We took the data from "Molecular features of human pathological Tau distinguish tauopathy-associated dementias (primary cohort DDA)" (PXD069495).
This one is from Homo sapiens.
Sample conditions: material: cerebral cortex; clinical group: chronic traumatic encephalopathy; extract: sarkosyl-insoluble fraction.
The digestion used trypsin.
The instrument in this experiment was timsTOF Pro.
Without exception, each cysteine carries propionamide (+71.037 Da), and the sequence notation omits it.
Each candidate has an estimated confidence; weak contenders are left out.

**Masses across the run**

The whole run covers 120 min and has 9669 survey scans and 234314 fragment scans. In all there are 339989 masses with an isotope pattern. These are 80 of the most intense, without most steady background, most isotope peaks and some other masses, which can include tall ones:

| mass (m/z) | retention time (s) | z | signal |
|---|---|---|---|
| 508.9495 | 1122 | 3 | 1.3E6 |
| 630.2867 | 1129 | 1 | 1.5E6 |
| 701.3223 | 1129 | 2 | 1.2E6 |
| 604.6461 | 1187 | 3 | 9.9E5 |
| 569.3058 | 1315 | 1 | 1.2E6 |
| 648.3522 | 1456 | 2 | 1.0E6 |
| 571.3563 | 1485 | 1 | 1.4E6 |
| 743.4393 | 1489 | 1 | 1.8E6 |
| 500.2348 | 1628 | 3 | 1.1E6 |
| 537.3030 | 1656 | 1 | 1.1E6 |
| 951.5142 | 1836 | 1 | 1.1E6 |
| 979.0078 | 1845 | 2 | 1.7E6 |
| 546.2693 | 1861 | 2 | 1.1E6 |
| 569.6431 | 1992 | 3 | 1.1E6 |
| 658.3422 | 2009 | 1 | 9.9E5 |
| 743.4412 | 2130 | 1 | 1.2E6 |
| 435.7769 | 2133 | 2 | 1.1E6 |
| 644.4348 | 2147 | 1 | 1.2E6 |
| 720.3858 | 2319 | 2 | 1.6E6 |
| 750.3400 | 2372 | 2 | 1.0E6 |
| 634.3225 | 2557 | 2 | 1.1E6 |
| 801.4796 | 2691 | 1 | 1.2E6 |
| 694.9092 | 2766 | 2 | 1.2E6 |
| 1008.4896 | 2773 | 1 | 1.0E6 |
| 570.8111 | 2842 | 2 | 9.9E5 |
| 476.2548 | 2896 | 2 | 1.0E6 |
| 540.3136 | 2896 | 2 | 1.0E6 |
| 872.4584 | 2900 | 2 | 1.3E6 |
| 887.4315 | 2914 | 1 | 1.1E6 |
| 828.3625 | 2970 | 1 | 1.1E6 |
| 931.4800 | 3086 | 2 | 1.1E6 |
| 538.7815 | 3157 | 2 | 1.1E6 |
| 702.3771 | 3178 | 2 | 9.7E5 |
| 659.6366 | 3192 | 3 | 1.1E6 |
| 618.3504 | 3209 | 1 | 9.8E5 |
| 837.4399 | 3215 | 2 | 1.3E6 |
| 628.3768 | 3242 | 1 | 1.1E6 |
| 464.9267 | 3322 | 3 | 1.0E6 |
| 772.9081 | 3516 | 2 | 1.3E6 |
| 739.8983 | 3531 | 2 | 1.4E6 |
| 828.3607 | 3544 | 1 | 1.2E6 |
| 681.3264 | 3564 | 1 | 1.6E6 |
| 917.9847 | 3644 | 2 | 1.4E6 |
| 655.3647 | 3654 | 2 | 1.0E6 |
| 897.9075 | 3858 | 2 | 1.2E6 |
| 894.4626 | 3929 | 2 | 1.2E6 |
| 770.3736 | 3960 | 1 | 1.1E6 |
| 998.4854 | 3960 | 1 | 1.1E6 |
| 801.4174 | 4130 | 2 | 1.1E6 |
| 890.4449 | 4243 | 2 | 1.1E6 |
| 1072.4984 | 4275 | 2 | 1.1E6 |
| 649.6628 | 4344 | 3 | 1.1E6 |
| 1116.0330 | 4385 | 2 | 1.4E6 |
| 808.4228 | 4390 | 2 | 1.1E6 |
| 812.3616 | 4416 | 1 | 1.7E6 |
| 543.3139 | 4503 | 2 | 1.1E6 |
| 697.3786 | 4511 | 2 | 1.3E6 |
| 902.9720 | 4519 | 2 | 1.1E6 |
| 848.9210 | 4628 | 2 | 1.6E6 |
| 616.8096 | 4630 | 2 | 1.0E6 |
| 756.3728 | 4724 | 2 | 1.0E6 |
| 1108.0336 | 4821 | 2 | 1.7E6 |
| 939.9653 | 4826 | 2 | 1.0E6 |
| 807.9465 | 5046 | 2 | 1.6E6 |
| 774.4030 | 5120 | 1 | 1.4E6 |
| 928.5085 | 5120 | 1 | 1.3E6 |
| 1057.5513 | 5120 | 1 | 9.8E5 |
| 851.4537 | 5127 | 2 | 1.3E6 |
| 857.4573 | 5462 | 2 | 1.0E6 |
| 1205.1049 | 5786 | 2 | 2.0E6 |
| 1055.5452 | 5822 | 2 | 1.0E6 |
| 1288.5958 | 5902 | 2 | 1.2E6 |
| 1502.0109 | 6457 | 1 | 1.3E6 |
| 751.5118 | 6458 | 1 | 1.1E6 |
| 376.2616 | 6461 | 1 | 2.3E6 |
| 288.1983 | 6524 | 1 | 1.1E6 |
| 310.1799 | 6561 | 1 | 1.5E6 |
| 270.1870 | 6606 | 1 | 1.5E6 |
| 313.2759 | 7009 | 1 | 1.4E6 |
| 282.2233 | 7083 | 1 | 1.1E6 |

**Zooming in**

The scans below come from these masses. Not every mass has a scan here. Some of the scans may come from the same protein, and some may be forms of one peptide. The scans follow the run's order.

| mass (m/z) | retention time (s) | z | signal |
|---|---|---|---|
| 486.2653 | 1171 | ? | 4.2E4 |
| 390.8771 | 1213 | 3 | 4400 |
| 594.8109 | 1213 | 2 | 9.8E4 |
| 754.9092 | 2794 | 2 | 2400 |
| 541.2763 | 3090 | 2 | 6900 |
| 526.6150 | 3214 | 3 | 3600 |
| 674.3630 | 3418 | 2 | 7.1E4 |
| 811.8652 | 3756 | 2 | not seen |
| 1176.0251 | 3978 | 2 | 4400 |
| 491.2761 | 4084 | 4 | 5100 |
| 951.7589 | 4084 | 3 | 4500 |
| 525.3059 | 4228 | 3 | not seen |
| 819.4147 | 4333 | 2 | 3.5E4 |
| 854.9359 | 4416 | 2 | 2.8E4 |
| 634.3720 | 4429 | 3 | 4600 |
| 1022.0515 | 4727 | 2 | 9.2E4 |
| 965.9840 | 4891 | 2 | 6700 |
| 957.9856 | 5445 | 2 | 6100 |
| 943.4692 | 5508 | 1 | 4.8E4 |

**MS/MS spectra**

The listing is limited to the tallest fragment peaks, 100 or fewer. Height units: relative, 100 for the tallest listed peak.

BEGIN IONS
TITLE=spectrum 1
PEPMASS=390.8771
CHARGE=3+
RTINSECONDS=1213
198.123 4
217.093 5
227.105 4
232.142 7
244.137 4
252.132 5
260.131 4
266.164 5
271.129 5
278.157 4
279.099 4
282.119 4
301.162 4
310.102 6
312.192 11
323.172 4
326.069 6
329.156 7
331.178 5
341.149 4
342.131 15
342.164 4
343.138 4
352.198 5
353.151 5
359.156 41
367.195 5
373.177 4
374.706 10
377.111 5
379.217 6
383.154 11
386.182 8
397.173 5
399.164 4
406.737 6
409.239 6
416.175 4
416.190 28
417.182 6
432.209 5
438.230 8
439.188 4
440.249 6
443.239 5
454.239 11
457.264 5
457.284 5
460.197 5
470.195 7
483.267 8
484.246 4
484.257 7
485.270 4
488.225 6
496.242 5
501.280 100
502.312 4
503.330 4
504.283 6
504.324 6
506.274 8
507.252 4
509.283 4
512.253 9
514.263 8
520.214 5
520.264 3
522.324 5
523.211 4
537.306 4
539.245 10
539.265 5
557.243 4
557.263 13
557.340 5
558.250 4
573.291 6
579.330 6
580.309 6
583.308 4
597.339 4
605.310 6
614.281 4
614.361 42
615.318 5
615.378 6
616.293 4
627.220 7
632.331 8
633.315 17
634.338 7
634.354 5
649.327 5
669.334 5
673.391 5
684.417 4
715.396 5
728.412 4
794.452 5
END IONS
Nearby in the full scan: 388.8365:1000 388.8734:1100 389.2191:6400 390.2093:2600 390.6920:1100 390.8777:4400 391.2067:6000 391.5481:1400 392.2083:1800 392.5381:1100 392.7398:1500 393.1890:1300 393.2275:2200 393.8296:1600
Ions assigned: b2-NH3 227.105 | y2 232.142 | y3 301.162 | int. PTL 312.192 | b3-H2O 341.149 | b3-NH3 342.131 | b3 359.156 | y8^2+ 406.737 | b4-NH3 439.188 | y5-H2O 483.267 | y5-NH3 484.257 | y5 501.280 | b5-H2O 539.245 | b5 557.263 | y6-NH3 597.339 | y6 614.361 | y7 715.396 | y8-H2O 794.452
Peptide: KDDPTLLSS(-18.01)GR
Estimated probability: 0.60
Also possible: KDDPTLLS(-18.01)SGR (0.25)
Too few site-determining ions to place the modification firmly.
Protein: Protein-L-isoaspartate(D-aspartate) O-methyltransferase (PCMT1, P22061)

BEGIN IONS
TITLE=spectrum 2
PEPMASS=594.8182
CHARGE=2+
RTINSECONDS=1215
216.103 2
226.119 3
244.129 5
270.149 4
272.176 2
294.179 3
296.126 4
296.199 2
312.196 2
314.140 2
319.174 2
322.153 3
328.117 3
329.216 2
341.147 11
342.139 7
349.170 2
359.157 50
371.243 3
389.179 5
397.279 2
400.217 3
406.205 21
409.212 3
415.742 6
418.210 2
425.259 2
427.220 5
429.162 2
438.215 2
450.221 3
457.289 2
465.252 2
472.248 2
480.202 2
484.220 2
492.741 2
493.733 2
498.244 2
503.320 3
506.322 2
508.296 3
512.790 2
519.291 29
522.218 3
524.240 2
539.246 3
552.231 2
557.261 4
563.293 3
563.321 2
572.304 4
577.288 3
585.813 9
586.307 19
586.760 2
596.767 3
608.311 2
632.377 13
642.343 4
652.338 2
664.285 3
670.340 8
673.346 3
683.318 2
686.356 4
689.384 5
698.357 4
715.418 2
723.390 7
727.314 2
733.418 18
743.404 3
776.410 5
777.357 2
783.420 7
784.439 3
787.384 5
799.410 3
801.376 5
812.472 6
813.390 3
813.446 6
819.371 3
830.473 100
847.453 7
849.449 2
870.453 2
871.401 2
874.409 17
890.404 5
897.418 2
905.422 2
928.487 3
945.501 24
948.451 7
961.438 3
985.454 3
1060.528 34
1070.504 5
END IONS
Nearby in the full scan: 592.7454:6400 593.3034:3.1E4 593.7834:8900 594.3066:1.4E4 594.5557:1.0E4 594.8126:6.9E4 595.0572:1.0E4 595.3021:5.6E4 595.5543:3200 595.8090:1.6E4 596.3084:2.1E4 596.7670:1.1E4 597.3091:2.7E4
Ions assigned: b2-H2O 226.119 | b2 244.129 | y3 319.174 | int. DDP 328.117 | b3-H2O 341.147 | b3 359.157 | y4-NH3 389.179 | y4 406.205 | y8^2+ 415.742 | b8-NH3^2+ 427.220 | int. DDPT 429.162 | y5 519.291 | b5-H2O 539.246 | b5 557.261 | prec-H2O^2+ 585.813 | prec-NH3^2+ 586.307 | y6 632.377 | a6 642.343 | b6-H2O 652.338 | b6 670.340 | y7-H2O 715.418 | y7 733.418 | b7 783.420 | y8-H2O 812.472 | y8-NH3 813.446 | y8 830.473 | b8 870.453 | y9-NH3 928.487 | y9 945.501 | y10 1060.528
Peptide: KDDPTLLSSGR
Estimated probability: 0.99
Also possible: none close
Protein: Protein-L-isoaspartate(D-aspartate) O-methyltransferase (PCMT1, P22061)

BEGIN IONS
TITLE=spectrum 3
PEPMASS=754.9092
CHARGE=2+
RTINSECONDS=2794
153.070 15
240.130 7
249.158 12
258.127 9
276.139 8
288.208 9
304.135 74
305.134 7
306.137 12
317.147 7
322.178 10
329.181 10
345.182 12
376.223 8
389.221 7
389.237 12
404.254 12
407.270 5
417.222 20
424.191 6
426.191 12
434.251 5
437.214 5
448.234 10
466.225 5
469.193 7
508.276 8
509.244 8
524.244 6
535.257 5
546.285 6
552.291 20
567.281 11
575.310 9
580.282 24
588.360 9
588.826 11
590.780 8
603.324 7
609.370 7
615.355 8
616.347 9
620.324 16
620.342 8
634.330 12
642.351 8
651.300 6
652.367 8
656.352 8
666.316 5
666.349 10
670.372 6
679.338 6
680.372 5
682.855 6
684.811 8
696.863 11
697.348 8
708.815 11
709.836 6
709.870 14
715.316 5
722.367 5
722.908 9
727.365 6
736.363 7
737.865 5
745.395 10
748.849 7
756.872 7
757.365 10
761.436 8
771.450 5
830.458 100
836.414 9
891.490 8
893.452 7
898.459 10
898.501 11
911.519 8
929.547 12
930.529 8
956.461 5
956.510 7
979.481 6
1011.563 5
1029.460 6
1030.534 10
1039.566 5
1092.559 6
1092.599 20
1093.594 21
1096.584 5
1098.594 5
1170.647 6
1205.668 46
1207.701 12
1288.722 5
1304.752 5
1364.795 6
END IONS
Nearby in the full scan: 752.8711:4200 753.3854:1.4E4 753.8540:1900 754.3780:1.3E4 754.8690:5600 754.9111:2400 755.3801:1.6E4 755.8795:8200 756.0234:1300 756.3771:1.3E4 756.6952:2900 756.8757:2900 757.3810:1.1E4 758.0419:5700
Ions assigned: a3 276.139 | b3 304.135 | int. VIY 376.223 | a4 389.221 | y3 404.254 | b4 417.222 | a5 552.291 | b5 580.282 | b6-CH4SO 615.355 | y5 620.324 | b6 679.338 | prec-CH4SO^2+ 722.908 | y7 830.458 | y8-H2O 911.519 | y8 929.547 | y9 1092.599 | y9 isotope 1093.594 | y10 1205.668 | y11 1304.752
Peptide: M(+15.99)GVIYVPLTDKEK
Estimated probability: 0.99
Also possible: none close
Protein: Protein-L-isoaspartate(D-aspartate) O-methyltransferase (PCMT1, P22061)

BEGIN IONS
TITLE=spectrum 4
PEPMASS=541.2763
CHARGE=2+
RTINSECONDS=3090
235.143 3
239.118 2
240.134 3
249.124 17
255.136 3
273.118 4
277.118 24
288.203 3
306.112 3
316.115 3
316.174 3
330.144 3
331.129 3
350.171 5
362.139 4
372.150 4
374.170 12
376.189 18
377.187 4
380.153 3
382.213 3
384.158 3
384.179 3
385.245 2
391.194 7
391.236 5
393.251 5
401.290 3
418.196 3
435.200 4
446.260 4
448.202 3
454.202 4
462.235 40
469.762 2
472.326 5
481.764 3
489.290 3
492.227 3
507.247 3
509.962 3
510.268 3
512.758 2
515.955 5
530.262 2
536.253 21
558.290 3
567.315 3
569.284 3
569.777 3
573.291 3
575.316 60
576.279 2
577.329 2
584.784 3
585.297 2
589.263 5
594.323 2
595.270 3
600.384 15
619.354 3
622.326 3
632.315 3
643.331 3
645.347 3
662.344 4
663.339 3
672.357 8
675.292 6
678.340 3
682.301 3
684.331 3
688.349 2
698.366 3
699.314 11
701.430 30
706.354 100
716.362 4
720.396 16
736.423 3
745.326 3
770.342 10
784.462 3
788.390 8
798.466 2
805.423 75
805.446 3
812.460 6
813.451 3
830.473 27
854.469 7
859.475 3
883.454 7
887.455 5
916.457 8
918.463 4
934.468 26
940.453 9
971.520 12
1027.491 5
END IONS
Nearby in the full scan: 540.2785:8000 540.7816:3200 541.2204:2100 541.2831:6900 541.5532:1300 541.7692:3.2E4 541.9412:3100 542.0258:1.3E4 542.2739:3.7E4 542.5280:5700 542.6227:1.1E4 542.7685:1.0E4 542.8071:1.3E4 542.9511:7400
Ions assigned: a2 249.124 | y2-NH3 273.118 | b2 277.118 | y3-NH3 374.170 | b3 376.189 | y3 391.194 | y4 462.235 | y5-NH3 558.290 | y5 575.316 | y6-H2O 688.349 | y6 706.354 | y7-NH3 788.390 | y7 805.423 | y8-H2O 916.457 | y8 934.468
Peptide: FEVMLATDR
Estimated probability: 0.99
Also possible: none close
Protein: Protein-L-isoaspartate(D-aspartate) O-methyltransferase (PCMT1, P22061)

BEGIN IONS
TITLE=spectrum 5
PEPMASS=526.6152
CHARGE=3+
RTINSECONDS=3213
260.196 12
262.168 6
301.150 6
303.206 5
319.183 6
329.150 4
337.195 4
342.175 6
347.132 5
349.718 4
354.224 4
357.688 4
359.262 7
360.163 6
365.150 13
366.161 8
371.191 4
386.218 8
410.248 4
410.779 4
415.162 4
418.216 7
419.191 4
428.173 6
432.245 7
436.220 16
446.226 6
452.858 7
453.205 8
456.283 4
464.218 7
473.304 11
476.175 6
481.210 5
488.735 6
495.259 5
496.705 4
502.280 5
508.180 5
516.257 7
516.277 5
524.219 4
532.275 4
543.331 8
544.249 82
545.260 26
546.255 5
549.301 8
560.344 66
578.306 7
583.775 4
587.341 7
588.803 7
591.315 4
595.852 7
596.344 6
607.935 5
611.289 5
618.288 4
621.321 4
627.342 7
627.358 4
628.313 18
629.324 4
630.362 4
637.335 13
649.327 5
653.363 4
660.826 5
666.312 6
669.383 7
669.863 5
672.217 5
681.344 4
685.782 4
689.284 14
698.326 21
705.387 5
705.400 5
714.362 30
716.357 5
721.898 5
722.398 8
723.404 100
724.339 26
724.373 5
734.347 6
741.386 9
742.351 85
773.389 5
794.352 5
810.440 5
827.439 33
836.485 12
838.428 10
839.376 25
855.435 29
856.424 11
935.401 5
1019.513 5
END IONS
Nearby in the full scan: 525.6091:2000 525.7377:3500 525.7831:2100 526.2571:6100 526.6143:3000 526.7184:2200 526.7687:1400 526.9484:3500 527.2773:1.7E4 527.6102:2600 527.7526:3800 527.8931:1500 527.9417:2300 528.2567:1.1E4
Ions assigned: y2 260.196 | int. SNV 301.150 | y3 359.262 | y4-NH3 456.283 | y4 473.304 | int. FRPT 502.280 | a4 516.257 | b4 544.249 | y5 560.344 | y10-NH3^2+ 587.341 | y10^2+ 595.852 | y11^2+ 669.383 | y6-H2O 705.387 | b12^2+ 716.357 | y6 723.404 | b6-H2O 724.339 | b6 742.351 | a7 827.439 | y7 836.485 | b7 855.435
Peptide: (-18.01)-EEFRPTIYSNVIK
Estimated probability: 0.70
Also possible: none close
Protein: Guanine nucleotide-binding protein subunit alpha-13 (GNA13, Q14344), if the peptide is right

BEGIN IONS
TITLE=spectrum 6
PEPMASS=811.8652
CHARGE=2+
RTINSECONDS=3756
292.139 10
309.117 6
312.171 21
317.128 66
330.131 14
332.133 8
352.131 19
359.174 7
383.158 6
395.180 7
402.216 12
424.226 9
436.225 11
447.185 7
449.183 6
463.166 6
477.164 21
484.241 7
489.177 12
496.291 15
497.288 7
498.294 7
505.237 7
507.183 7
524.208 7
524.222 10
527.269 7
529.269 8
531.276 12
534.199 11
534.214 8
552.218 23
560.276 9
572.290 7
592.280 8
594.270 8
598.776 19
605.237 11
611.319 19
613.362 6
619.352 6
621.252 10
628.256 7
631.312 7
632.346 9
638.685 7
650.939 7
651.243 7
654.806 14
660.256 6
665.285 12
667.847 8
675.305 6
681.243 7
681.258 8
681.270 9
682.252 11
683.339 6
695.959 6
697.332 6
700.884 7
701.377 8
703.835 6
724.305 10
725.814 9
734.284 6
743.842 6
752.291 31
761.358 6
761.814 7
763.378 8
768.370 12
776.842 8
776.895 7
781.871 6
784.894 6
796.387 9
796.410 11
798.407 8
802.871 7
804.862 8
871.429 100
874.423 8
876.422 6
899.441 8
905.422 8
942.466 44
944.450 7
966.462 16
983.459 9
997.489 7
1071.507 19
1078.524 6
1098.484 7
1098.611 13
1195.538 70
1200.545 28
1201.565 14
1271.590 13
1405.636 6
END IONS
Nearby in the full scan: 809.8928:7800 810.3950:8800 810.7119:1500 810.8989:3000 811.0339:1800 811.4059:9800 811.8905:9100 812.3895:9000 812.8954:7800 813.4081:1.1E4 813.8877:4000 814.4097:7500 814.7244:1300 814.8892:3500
Ions assigned: y3 312.171 | int. AEE 330.131 | b3 352.131 | y8^2+ 436.225 | int. APYD 447.185 | y5 496.291 | b5-H2O 534.199 | b5 552.218 | y6 611.319 | b6 681.258 | int. PYDAIH 697.332 | b7-H2O 734.284 | b7 752.291 | prec-H2O^2+ 802.871 | y8 871.429 | y9 942.466 | y10 1071.507 | y11 1200.545 | y12 1271.590
Peptide: MGYAEEAPYDAIHVG
Estimated probability: 0.99
Also possible: none close
Protein: Protein-L-isoaspartate(D-aspartate) O-methyltransferase (PCMT1, P22061)

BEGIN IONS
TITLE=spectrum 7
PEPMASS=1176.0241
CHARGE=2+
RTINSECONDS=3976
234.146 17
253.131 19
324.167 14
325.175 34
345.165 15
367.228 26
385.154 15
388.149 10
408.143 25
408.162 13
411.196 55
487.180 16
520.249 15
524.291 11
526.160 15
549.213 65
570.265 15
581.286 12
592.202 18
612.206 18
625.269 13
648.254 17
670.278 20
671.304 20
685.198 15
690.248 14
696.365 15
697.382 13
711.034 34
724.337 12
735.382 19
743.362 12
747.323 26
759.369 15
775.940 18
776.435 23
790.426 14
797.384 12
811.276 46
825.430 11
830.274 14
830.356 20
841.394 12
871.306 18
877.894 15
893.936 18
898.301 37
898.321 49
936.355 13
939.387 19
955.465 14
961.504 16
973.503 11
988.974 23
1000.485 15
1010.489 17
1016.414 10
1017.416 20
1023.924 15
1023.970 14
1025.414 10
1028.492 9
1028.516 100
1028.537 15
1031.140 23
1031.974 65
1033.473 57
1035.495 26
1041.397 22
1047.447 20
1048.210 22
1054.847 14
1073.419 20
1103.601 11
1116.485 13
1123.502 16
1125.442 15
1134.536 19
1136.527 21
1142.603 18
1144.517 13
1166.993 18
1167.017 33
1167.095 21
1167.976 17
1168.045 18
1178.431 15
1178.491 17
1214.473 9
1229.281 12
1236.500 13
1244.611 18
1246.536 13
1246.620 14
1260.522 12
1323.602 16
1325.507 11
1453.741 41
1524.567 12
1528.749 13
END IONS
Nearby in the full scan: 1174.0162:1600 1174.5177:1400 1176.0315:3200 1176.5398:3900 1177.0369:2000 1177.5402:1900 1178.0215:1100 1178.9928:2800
Ions assigned: y2 253.131 | y3 324.167 | int. PYM(+15.99) 408.162 | y4 411.196 | y5 524.291 | b4 549.213 | y7 696.365 | b6 811.276 | b7 898.301 | y10-H2O 1010.489 | y10 1028.516 | y19^2+ 1031.974 | prec-H2O^2+ 1167.017 | y14 1453.741
Peptide: CNPYM(+15.99)DSPQSIGFQATISAPH
Estimated probability: 0.98
Also possible: none close
Protein: Protein-L-isoaspartate(D-aspartate) O-methyltransferase (PCMT1, P22061)

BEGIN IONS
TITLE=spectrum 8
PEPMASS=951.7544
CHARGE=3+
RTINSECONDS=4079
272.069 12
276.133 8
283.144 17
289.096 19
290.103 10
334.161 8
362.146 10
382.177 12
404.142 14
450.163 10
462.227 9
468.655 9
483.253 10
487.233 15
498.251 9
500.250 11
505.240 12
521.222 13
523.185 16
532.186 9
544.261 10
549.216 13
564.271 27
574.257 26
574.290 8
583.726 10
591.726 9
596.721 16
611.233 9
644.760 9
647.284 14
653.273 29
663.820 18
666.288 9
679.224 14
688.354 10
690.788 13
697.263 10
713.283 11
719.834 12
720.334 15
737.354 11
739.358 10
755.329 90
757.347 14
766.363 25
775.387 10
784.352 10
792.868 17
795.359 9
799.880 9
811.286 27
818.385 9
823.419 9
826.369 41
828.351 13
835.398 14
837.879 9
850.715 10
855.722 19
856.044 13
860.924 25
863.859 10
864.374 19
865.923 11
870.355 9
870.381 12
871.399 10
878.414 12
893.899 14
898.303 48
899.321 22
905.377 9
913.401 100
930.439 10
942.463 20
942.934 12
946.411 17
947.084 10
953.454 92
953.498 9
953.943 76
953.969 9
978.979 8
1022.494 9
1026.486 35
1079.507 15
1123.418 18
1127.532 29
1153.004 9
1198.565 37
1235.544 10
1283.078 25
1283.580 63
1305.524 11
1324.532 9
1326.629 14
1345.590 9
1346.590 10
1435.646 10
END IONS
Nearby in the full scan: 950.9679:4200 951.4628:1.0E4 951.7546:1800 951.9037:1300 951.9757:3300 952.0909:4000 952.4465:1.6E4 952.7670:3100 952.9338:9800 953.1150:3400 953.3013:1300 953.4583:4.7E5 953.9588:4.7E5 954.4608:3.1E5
Compared with scan 7, the neutral mass is about 502.21 Da heavier. The peaks in common include that scan's b4, b6 and b7. Moved by the same mass: scan 7's y2 to 755.329 (y6 here), y3 to 826.369 (y7 here), y4 to 913.401 (y8 here), y5 to 1026.486 (y9 here), y7 to 1198.565 (y11 here).
Ions assigned: b2-NH3 272.069 | b2 289.096 | y4 521.222 | int. PYM(+15.99)D 523.185 | b4-NH3 532.186 | b4 549.216 | y10^2+ 564.271 | int. PHMHA 574.257 | y12^2+ 663.820 | b5-NH3 679.224 | y13^2+ 737.354 | y6 755.329 | y14-NH3^2+ 757.347 | b6 811.286 | y7 826.369 | y23^3+ 855.722 | y16^2+ 865.923 | b7 898.303 | y8 913.401 | y9 1026.486 | y20^2+ 1079.507 | b9 1123.418 | y10 1127.532 | y11 1198.565 | y23^2+ 1283.078 | y23^2+ isotope 1283.580 | b11-H2O 1305.524 | y12 1326.629
Peptide: CNPYM(+15.99)DSPQSIGFQATISAPHMHAY
Estimated probability: 0.99
Also possible: none close
Protein: Protein-L-isoaspartate(D-aspartate) O-methyltransferase (PCMT1, P22061)

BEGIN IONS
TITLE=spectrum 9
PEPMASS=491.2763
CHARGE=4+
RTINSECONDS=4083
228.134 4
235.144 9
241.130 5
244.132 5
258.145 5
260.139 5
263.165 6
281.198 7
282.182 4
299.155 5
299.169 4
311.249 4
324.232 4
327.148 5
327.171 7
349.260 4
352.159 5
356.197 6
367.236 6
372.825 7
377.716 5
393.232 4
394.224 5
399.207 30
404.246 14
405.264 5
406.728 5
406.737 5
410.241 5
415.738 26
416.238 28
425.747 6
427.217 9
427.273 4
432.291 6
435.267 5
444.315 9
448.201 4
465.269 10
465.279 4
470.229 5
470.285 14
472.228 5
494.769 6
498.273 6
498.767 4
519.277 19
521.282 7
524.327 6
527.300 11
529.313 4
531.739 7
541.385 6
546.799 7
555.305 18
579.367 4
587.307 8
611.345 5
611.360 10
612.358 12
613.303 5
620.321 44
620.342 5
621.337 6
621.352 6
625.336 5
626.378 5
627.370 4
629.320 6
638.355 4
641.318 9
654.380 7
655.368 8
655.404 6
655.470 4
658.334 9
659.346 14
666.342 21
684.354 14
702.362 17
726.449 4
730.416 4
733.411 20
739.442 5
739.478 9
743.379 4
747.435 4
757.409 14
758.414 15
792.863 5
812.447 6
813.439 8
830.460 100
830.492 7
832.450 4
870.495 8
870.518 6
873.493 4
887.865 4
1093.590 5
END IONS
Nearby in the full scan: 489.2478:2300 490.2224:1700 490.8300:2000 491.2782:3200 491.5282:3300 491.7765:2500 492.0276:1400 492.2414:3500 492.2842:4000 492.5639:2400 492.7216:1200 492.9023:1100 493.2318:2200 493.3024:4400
Relative to scan 3, this peptide measures about 453.27 Da heavier. Recurring here: that scan's y3, y5 and y7. Shifted by that mass: that scan's b3 to 757.409 (b7 here), b4 to 870.495 (b8 here).
Ions assigned: y2-H2O 258.145 | b2 260.139 | int. PLMG 399.207 | y3 404.246 | y7-H2O^2+ 406.728 | y7^2+ 415.738 | int. PLTD 427.217 | y8^2+ 465.269 | b4 470.285 | y13^3+ 498.273 | y4 519.277 | y9^2+ 546.799 | int. PLMGVI 611.360 | y5 620.321 | b6-NH3 641.318 | b6 658.334 | int. PLTDKE 684.354 | y6 733.411 | b7 757.409 | y7-H2O 812.447 | y7-NH3 813.439 | y7 830.460 | b8 870.495
Peptide: MKPLMGVIYVPLTDKEK
Estimated probability: 0.99
Also possible: none close
Protein: Protein-L-isoaspartate(D-aspartate) O-methyltransferase (PCMT1, P22061)

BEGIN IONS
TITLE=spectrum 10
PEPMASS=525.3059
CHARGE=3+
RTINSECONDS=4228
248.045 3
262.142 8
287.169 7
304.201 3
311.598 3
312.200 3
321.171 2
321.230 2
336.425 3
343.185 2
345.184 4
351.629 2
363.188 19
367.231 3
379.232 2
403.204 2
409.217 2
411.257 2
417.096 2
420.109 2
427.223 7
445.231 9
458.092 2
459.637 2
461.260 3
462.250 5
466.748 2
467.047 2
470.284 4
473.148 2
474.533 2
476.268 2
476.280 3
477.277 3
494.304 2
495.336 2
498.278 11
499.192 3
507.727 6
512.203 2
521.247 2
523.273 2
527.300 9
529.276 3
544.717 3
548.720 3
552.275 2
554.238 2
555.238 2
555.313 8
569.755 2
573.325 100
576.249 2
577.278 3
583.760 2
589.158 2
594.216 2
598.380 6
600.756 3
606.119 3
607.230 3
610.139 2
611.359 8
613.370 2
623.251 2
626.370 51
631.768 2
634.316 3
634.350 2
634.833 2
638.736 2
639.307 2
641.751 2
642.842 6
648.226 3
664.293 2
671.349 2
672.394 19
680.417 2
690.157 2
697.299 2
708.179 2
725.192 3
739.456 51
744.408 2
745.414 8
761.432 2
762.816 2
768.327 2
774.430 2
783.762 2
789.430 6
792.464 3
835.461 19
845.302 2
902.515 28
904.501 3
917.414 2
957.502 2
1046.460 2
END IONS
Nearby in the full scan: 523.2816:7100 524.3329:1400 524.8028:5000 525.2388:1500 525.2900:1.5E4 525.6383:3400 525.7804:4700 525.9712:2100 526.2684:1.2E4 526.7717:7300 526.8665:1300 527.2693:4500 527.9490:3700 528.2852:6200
Ions assigned: y2 262.142 | y5^2+ 287.169 | b3-H2O 321.230 | y3-H2O 345.184 | y3 363.188 | int. PLTD 427.223 | b4 470.284 | y4 476.268 | int. PLMGV 498.278 | b5 527.300 | y5-H2O 555.313 | y5 573.325 | a6 598.380 | int. PLMGVI 611.359 | b6 626.370 | y6 672.394 | b7 739.456 | y7 835.461 | b8 902.515
Peptide: KPLMGVIYVPLTDK
Estimated probability: 0.99
Also possible: none close
Protein: Protein-L-isoaspartate(D-aspartate) O-methyltransferase (PCMT1, P22061)

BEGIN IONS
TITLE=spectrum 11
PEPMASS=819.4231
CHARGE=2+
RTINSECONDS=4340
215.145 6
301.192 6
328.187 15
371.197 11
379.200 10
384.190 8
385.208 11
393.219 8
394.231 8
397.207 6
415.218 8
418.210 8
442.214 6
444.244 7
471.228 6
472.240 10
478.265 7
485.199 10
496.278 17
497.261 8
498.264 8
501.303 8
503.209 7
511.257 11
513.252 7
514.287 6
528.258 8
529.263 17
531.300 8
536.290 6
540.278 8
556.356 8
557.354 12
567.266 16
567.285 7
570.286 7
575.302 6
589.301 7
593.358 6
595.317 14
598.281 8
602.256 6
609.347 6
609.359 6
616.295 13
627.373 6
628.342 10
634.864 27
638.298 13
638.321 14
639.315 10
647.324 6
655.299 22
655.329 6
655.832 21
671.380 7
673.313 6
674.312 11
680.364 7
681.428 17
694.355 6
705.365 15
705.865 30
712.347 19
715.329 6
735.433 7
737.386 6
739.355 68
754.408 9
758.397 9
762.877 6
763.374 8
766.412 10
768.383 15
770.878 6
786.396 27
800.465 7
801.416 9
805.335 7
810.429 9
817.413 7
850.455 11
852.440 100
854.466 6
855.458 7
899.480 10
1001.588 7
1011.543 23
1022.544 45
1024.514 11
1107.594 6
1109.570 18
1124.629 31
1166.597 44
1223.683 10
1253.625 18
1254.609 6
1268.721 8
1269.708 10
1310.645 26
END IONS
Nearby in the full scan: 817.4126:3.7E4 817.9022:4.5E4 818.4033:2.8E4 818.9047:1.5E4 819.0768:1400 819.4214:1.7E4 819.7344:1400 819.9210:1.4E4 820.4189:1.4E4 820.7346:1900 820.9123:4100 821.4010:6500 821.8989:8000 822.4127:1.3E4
Ions assigned: b3 328.187 | b4 385.208 | y3 393.219 | a5 444.244 | b5 472.240 | b6-H2O 511.257 | b6 529.263 | y4 567.266 | b7-H2O 598.281 | b7 616.295 | y5 638.298 | y13-NH3^2+ 647.324 | b8-H2O 655.299 | y13^2+ 655.832 | b8 673.313 | y14^2+ 705.365 | y6 739.355 | y15^2+ 762.877 | y15^2+ isotope 763.374 | b9-H2O 768.383 | b9 786.396 | y7 852.440 | b10 899.480 | y9 1022.544 | y10 1109.570 | y11 1166.597 | y12 1253.625 | y13 1310.645
Peptide: LDVGSGSGILTACFAR
Estimated probability: 0.99
Also possible: none close
Protein: Protein-L-isoaspartate(D-aspartate) O-methyltransferase (PCMT1, P22061)

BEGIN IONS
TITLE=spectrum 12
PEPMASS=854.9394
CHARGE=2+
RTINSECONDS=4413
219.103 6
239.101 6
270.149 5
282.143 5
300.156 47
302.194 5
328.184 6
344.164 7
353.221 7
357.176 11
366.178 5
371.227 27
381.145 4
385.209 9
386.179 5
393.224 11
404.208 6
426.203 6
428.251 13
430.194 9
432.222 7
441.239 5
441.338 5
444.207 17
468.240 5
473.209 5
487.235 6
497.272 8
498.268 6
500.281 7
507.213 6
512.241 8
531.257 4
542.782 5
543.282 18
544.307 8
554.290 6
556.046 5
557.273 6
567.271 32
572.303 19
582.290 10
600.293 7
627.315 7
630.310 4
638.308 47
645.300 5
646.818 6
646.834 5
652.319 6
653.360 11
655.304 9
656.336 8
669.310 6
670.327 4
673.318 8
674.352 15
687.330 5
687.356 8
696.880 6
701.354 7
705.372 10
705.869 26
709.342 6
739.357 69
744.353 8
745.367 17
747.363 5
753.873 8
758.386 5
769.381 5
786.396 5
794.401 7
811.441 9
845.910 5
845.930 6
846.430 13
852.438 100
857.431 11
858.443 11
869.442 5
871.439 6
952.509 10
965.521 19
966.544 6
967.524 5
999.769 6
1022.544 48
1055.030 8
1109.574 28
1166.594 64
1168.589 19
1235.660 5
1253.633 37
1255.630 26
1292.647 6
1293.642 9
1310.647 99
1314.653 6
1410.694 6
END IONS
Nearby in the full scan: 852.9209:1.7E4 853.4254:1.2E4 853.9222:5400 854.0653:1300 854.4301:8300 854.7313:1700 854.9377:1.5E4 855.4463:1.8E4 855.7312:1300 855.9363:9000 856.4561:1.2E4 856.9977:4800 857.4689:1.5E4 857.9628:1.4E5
Compared with scan 11, this peptide measures about 71.03 Da heavier. The peaks in common include scan 11's y6, y7, y9, y10, y11, y12, y13 and y14^2+. Shifted by that mass: that scan's b5 to 543.282 (b6 here), b6 to 600.293 (b7 here), b7 to 687.330 (b8 here), b8 to 744.353 (b9 here), b9 to 857.431 (b10 here).
Ions assigned: b3-H2O 282.143 | b3 300.156 | int. LDV 328.184 | int. SGIL 371.227 | int. LDVG 385.209 | y3 393.224 | b6 543.282 | y4 567.271 | a7 572.303 | b7-H2O 582.290 | b7 600.293 | y12^2+ 627.315 | y5 638.308 | y13-H2O^2+ 646.818 | b8-H2O 669.310 | b8 687.330 | y14^2+ 705.372 | y6 739.357 | b9 744.353 | y15-H2O^2+ 753.873 | prec-H2O^2+ 845.930 | prec-NH3^2+ 846.430 | y7 852.438 | b10 857.431 | b11-H2O 952.509 | y8 965.521 | y9 1022.544 | y10 1109.574 | y11 1166.594 | y12 1253.633 | y13-H2O 1292.647 | y13-NH3 1293.642 | y13 1310.647
Peptide: ALDVGSGSGILTACFAR
Estimated probability: 0.99
Also possible: none close
Protein: Protein-L-isoaspartate(D-aspartate) O-methyltransferase (PCMT1, P22061)

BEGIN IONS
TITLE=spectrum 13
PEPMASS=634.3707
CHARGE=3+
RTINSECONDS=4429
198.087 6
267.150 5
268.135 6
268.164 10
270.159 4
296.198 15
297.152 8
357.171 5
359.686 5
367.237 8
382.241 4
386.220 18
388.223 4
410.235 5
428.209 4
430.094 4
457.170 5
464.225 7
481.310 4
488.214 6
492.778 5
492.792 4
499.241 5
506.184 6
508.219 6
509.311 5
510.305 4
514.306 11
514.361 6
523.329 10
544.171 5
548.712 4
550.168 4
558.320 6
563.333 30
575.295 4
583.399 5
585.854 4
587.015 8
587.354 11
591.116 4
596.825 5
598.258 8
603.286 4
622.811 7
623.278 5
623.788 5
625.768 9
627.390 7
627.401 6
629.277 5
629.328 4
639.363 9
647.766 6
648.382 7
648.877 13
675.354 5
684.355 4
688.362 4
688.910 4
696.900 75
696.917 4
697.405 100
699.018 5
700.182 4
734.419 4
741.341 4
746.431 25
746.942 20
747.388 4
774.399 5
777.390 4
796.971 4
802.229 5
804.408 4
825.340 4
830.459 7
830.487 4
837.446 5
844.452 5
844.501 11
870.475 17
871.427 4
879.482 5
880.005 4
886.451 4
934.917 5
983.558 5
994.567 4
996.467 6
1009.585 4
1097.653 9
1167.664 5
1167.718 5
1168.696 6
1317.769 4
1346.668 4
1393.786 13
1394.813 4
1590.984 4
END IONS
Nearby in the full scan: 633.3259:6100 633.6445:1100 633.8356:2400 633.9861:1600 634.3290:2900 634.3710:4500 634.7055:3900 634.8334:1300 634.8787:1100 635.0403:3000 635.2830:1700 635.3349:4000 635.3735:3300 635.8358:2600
Ions assigned: int. APV 268.164 | int. PVV 296.198 | int. PQA 297.152 | a5 382.241 | y4 386.220 | b5 410.235 | a6 481.310 | b6 509.311 | y5 514.306 | y16^3+ 563.333 | y6 627.390 | y12-H2O^2+ 639.363 | y12^2+ 648.382 | y13^2+ 696.900 | y13^2+ isotope 697.405 | b8 734.419 | y14^2+ 746.431 | y16^2+ 844.501 | y8 870.475 | y17^2+ 880.005 | y9 983.558 | y11 1167.664
Peptide: AAAPVVPQALIDQLKPGGR
Estimated probability: 0.99
Also possible: none close
Protein: Protein-L-isoaspartate(D-aspartate) O-methyltransferase (PCMT1, P22061)

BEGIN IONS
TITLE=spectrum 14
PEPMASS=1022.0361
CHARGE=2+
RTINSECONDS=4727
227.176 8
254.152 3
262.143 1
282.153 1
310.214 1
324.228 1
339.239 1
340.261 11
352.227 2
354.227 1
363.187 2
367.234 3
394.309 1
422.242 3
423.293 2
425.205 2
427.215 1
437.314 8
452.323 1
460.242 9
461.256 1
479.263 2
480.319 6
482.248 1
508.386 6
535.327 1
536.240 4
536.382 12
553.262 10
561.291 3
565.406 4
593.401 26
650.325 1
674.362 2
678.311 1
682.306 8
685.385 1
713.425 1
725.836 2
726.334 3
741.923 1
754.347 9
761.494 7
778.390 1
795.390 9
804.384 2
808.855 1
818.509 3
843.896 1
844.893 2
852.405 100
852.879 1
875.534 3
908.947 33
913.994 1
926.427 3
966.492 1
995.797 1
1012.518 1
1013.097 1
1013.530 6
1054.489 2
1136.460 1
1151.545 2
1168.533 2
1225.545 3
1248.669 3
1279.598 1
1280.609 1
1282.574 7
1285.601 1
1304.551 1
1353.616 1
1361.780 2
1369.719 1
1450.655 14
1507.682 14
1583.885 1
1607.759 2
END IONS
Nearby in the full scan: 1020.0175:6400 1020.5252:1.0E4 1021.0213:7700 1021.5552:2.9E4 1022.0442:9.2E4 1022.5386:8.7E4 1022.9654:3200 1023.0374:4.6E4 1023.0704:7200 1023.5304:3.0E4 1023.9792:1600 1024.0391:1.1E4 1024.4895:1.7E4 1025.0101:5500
Ions assigned: b2 227.176 | int. PVG 254.152 | y2 262.143 | int. LPV 310.214 | int. ILP 324.228 | b3 340.261 | int. LPVG 367.234 | int. PVGPA 422.242 | y3 425.205 | b4 437.314 | int. PVGPAG 479.263 | a5 508.386 | y4-NH3 536.240 | b5 536.382 | y4 553.262 | a6 565.406 | b6 593.401 | y5 682.306 | y13^2+ 725.836 | y13^2+ isotope 726.334 | y14^2+ 754.347 | b8 761.494 | y6 795.390 | b9 818.509 | y16-NH3^2+ 843.896 | y16^2+ 852.405 | b10 875.534 | y17^2+ 908.947 | y7 926.427 | prec-NH3^2+ 1013.530 | y8 1054.489 | y9 1168.533 | y10 1225.545 | b13 1248.669 | y11 1282.574 | y12 1353.616 | b14 1361.780 | y13 1450.655 | y14 1507.682
Peptide: LILPVGPAGGNQMLEQYDK
Estimated probability: 0.99
Also possible: none close
Protein: Protein-L-isoaspartate(D-aspartate) O-methyltransferase (PCMT1, P22061)

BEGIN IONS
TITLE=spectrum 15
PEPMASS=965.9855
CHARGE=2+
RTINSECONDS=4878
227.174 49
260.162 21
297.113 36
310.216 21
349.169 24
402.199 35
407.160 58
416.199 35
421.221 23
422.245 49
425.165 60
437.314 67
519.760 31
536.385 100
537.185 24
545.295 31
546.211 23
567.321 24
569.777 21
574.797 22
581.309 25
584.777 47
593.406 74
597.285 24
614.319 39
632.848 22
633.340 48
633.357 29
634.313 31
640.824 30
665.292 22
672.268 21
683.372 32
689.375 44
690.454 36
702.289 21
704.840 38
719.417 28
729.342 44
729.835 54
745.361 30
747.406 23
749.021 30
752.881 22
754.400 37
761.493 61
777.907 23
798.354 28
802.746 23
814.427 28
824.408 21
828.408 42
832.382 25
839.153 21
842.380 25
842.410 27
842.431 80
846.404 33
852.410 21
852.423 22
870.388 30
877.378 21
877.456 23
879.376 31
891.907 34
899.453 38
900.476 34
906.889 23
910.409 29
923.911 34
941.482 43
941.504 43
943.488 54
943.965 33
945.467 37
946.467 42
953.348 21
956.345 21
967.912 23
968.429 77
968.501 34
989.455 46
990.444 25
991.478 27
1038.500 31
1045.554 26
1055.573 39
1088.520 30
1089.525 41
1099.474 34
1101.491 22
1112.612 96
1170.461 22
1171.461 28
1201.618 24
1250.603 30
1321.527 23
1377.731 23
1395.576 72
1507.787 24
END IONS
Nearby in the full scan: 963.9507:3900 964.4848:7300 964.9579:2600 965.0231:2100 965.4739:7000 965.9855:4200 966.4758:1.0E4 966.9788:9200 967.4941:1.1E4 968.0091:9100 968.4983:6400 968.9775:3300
Compared with scan 14, the neutral mass is about 112.10 Da lighter. Recurring here: that scan's b2, b4, b5, b6 and b8. Moved by the same mass: scan 14's y11 to 1170.461 (y10 here), y14 to 1395.576 (y13 here).
Ions assigned: b2 227.174 | y2 297.113 | y3-H2O 407.160 | y3 425.165 | b4 437.314 | b5 536.385 | y4-NH3 537.185 | b6 593.406 | b7 690.454 | b8 761.493 | y10 1170.461 | y10 isotope 1171.461 | y12-NH3 1321.527 | b14 1377.731 | y13 1395.576
Peptide: LILPVGPAGGNQM(+15.99)LEQYD
Estimated probability: 0.98
Also possible: none close
Protein: Protein-L-isoaspartate(D-aspartate) O-methyltransferase (PCMT1, P22061)

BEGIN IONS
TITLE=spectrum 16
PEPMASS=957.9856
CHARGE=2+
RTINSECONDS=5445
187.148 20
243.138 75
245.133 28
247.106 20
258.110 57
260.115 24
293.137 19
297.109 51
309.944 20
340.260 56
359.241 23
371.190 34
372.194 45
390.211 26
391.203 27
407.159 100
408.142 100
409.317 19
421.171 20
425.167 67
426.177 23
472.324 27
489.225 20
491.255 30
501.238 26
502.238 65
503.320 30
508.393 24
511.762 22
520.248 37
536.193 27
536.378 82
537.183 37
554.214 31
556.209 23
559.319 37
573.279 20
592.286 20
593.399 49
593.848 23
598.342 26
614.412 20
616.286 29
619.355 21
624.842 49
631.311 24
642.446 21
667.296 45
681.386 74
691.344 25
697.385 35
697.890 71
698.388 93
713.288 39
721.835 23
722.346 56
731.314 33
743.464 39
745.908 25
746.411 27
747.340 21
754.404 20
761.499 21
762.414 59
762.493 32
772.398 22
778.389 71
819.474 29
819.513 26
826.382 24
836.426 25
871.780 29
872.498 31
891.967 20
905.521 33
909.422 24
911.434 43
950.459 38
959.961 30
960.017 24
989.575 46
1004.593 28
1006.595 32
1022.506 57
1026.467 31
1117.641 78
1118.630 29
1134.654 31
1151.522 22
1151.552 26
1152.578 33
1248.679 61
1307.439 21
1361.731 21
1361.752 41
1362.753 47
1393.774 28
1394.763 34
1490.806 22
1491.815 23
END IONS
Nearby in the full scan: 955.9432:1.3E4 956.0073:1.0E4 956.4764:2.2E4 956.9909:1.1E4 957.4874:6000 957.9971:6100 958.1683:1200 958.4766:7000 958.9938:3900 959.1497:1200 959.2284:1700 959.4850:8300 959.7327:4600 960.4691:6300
Compared with scan 15, this peptide measures about 16.00 Da lighter. Shared peaks include that scan's b5, b6, b8, y2 and y3. Moved by the same mass: that scan's b14 to 1361.752.
Ions assigned: y2 297.109 | b3 340.260 | int. LEQ 371.190 | y3-H2O 407.159 | y3-NH3 408.142 | int. EQY 421.171 | y3 425.167 | y4-H2O 536.193 | b5 536.378 | y4-NH3 537.183 | y4 554.214 | b6 593.399 | y5 667.296 | b8 761.499 | b11 989.575 | b12 1117.641 | b13 1248.679 | b14 1361.752 | b14 isotope 1362.753 | b15 1490.806 | b15 isotope 1491.815
Peptide: LILPVGPAGGNQMLEQYD
Estimated probability: 0.99
Also possible: none close
Protein: Protein-L-isoaspartate(D-aspartate) O-methyltransferase (PCMT1, P22061)

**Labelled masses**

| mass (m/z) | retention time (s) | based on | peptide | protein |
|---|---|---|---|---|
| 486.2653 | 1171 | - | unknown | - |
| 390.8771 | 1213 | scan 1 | KDDPTLLSS(-18.01)GR (site uncertain) | PCMT1 |
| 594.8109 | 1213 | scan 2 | KDDPTLLSSGR | PCMT1 |
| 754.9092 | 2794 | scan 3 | M(+15.99)GVIYVPLTDKEK | PCMT1 |
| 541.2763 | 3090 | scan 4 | FEVMLATDR | PCMT1 |
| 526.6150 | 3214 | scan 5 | (-18.01)-EEFRPTIYSNVIK (uncertain) | GNA13, if the peptide is right |
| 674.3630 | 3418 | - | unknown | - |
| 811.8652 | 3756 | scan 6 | MGYAEEAPYDAIHVG | PCMT1 |
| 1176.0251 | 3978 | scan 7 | CNPYM(+15.99)DSPQSIGFQATISAPH | PCMT1 |
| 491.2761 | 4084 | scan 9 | MKPLMGVIYVPLTDKEK | PCMT1 |
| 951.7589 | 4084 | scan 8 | CNPYM(+15.99)DSPQSIGFQATISAPHMHAY | PCMT1 |
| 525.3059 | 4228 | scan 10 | KPLMGVIYVPLTDK | PCMT1 |
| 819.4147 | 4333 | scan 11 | LDVGSGSGILTACFAR | PCMT1 |
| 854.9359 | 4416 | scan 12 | ALDVGSGSGILTACFAR | PCMT1 |
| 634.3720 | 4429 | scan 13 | AAAPVVPQALIDQLKPGGR | PCMT1 |
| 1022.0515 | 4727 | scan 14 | LILPVGPAGGNQMLEQYDK | PCMT1 |
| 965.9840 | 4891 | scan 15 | LILPVGPAGGNQM(+15.99)LEQYD | PCMT1 |
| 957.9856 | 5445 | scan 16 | LILPVGPAGGNQMLEQYD | PCMT1 |
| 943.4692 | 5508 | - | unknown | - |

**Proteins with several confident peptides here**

- Scans 1, 2, 3, 4, 6, 7, 8, 9, 10, 11, 12, 13, 14, 15 and 16: 13 peptides of Protein-L-isoaspartate(D-aspartate) O-methyltransferase (PCMT1, P22061). These scans cover residues 29-37, 43-67, 82-98, 125-135, 145-197 and 205-221 of its 227 residues.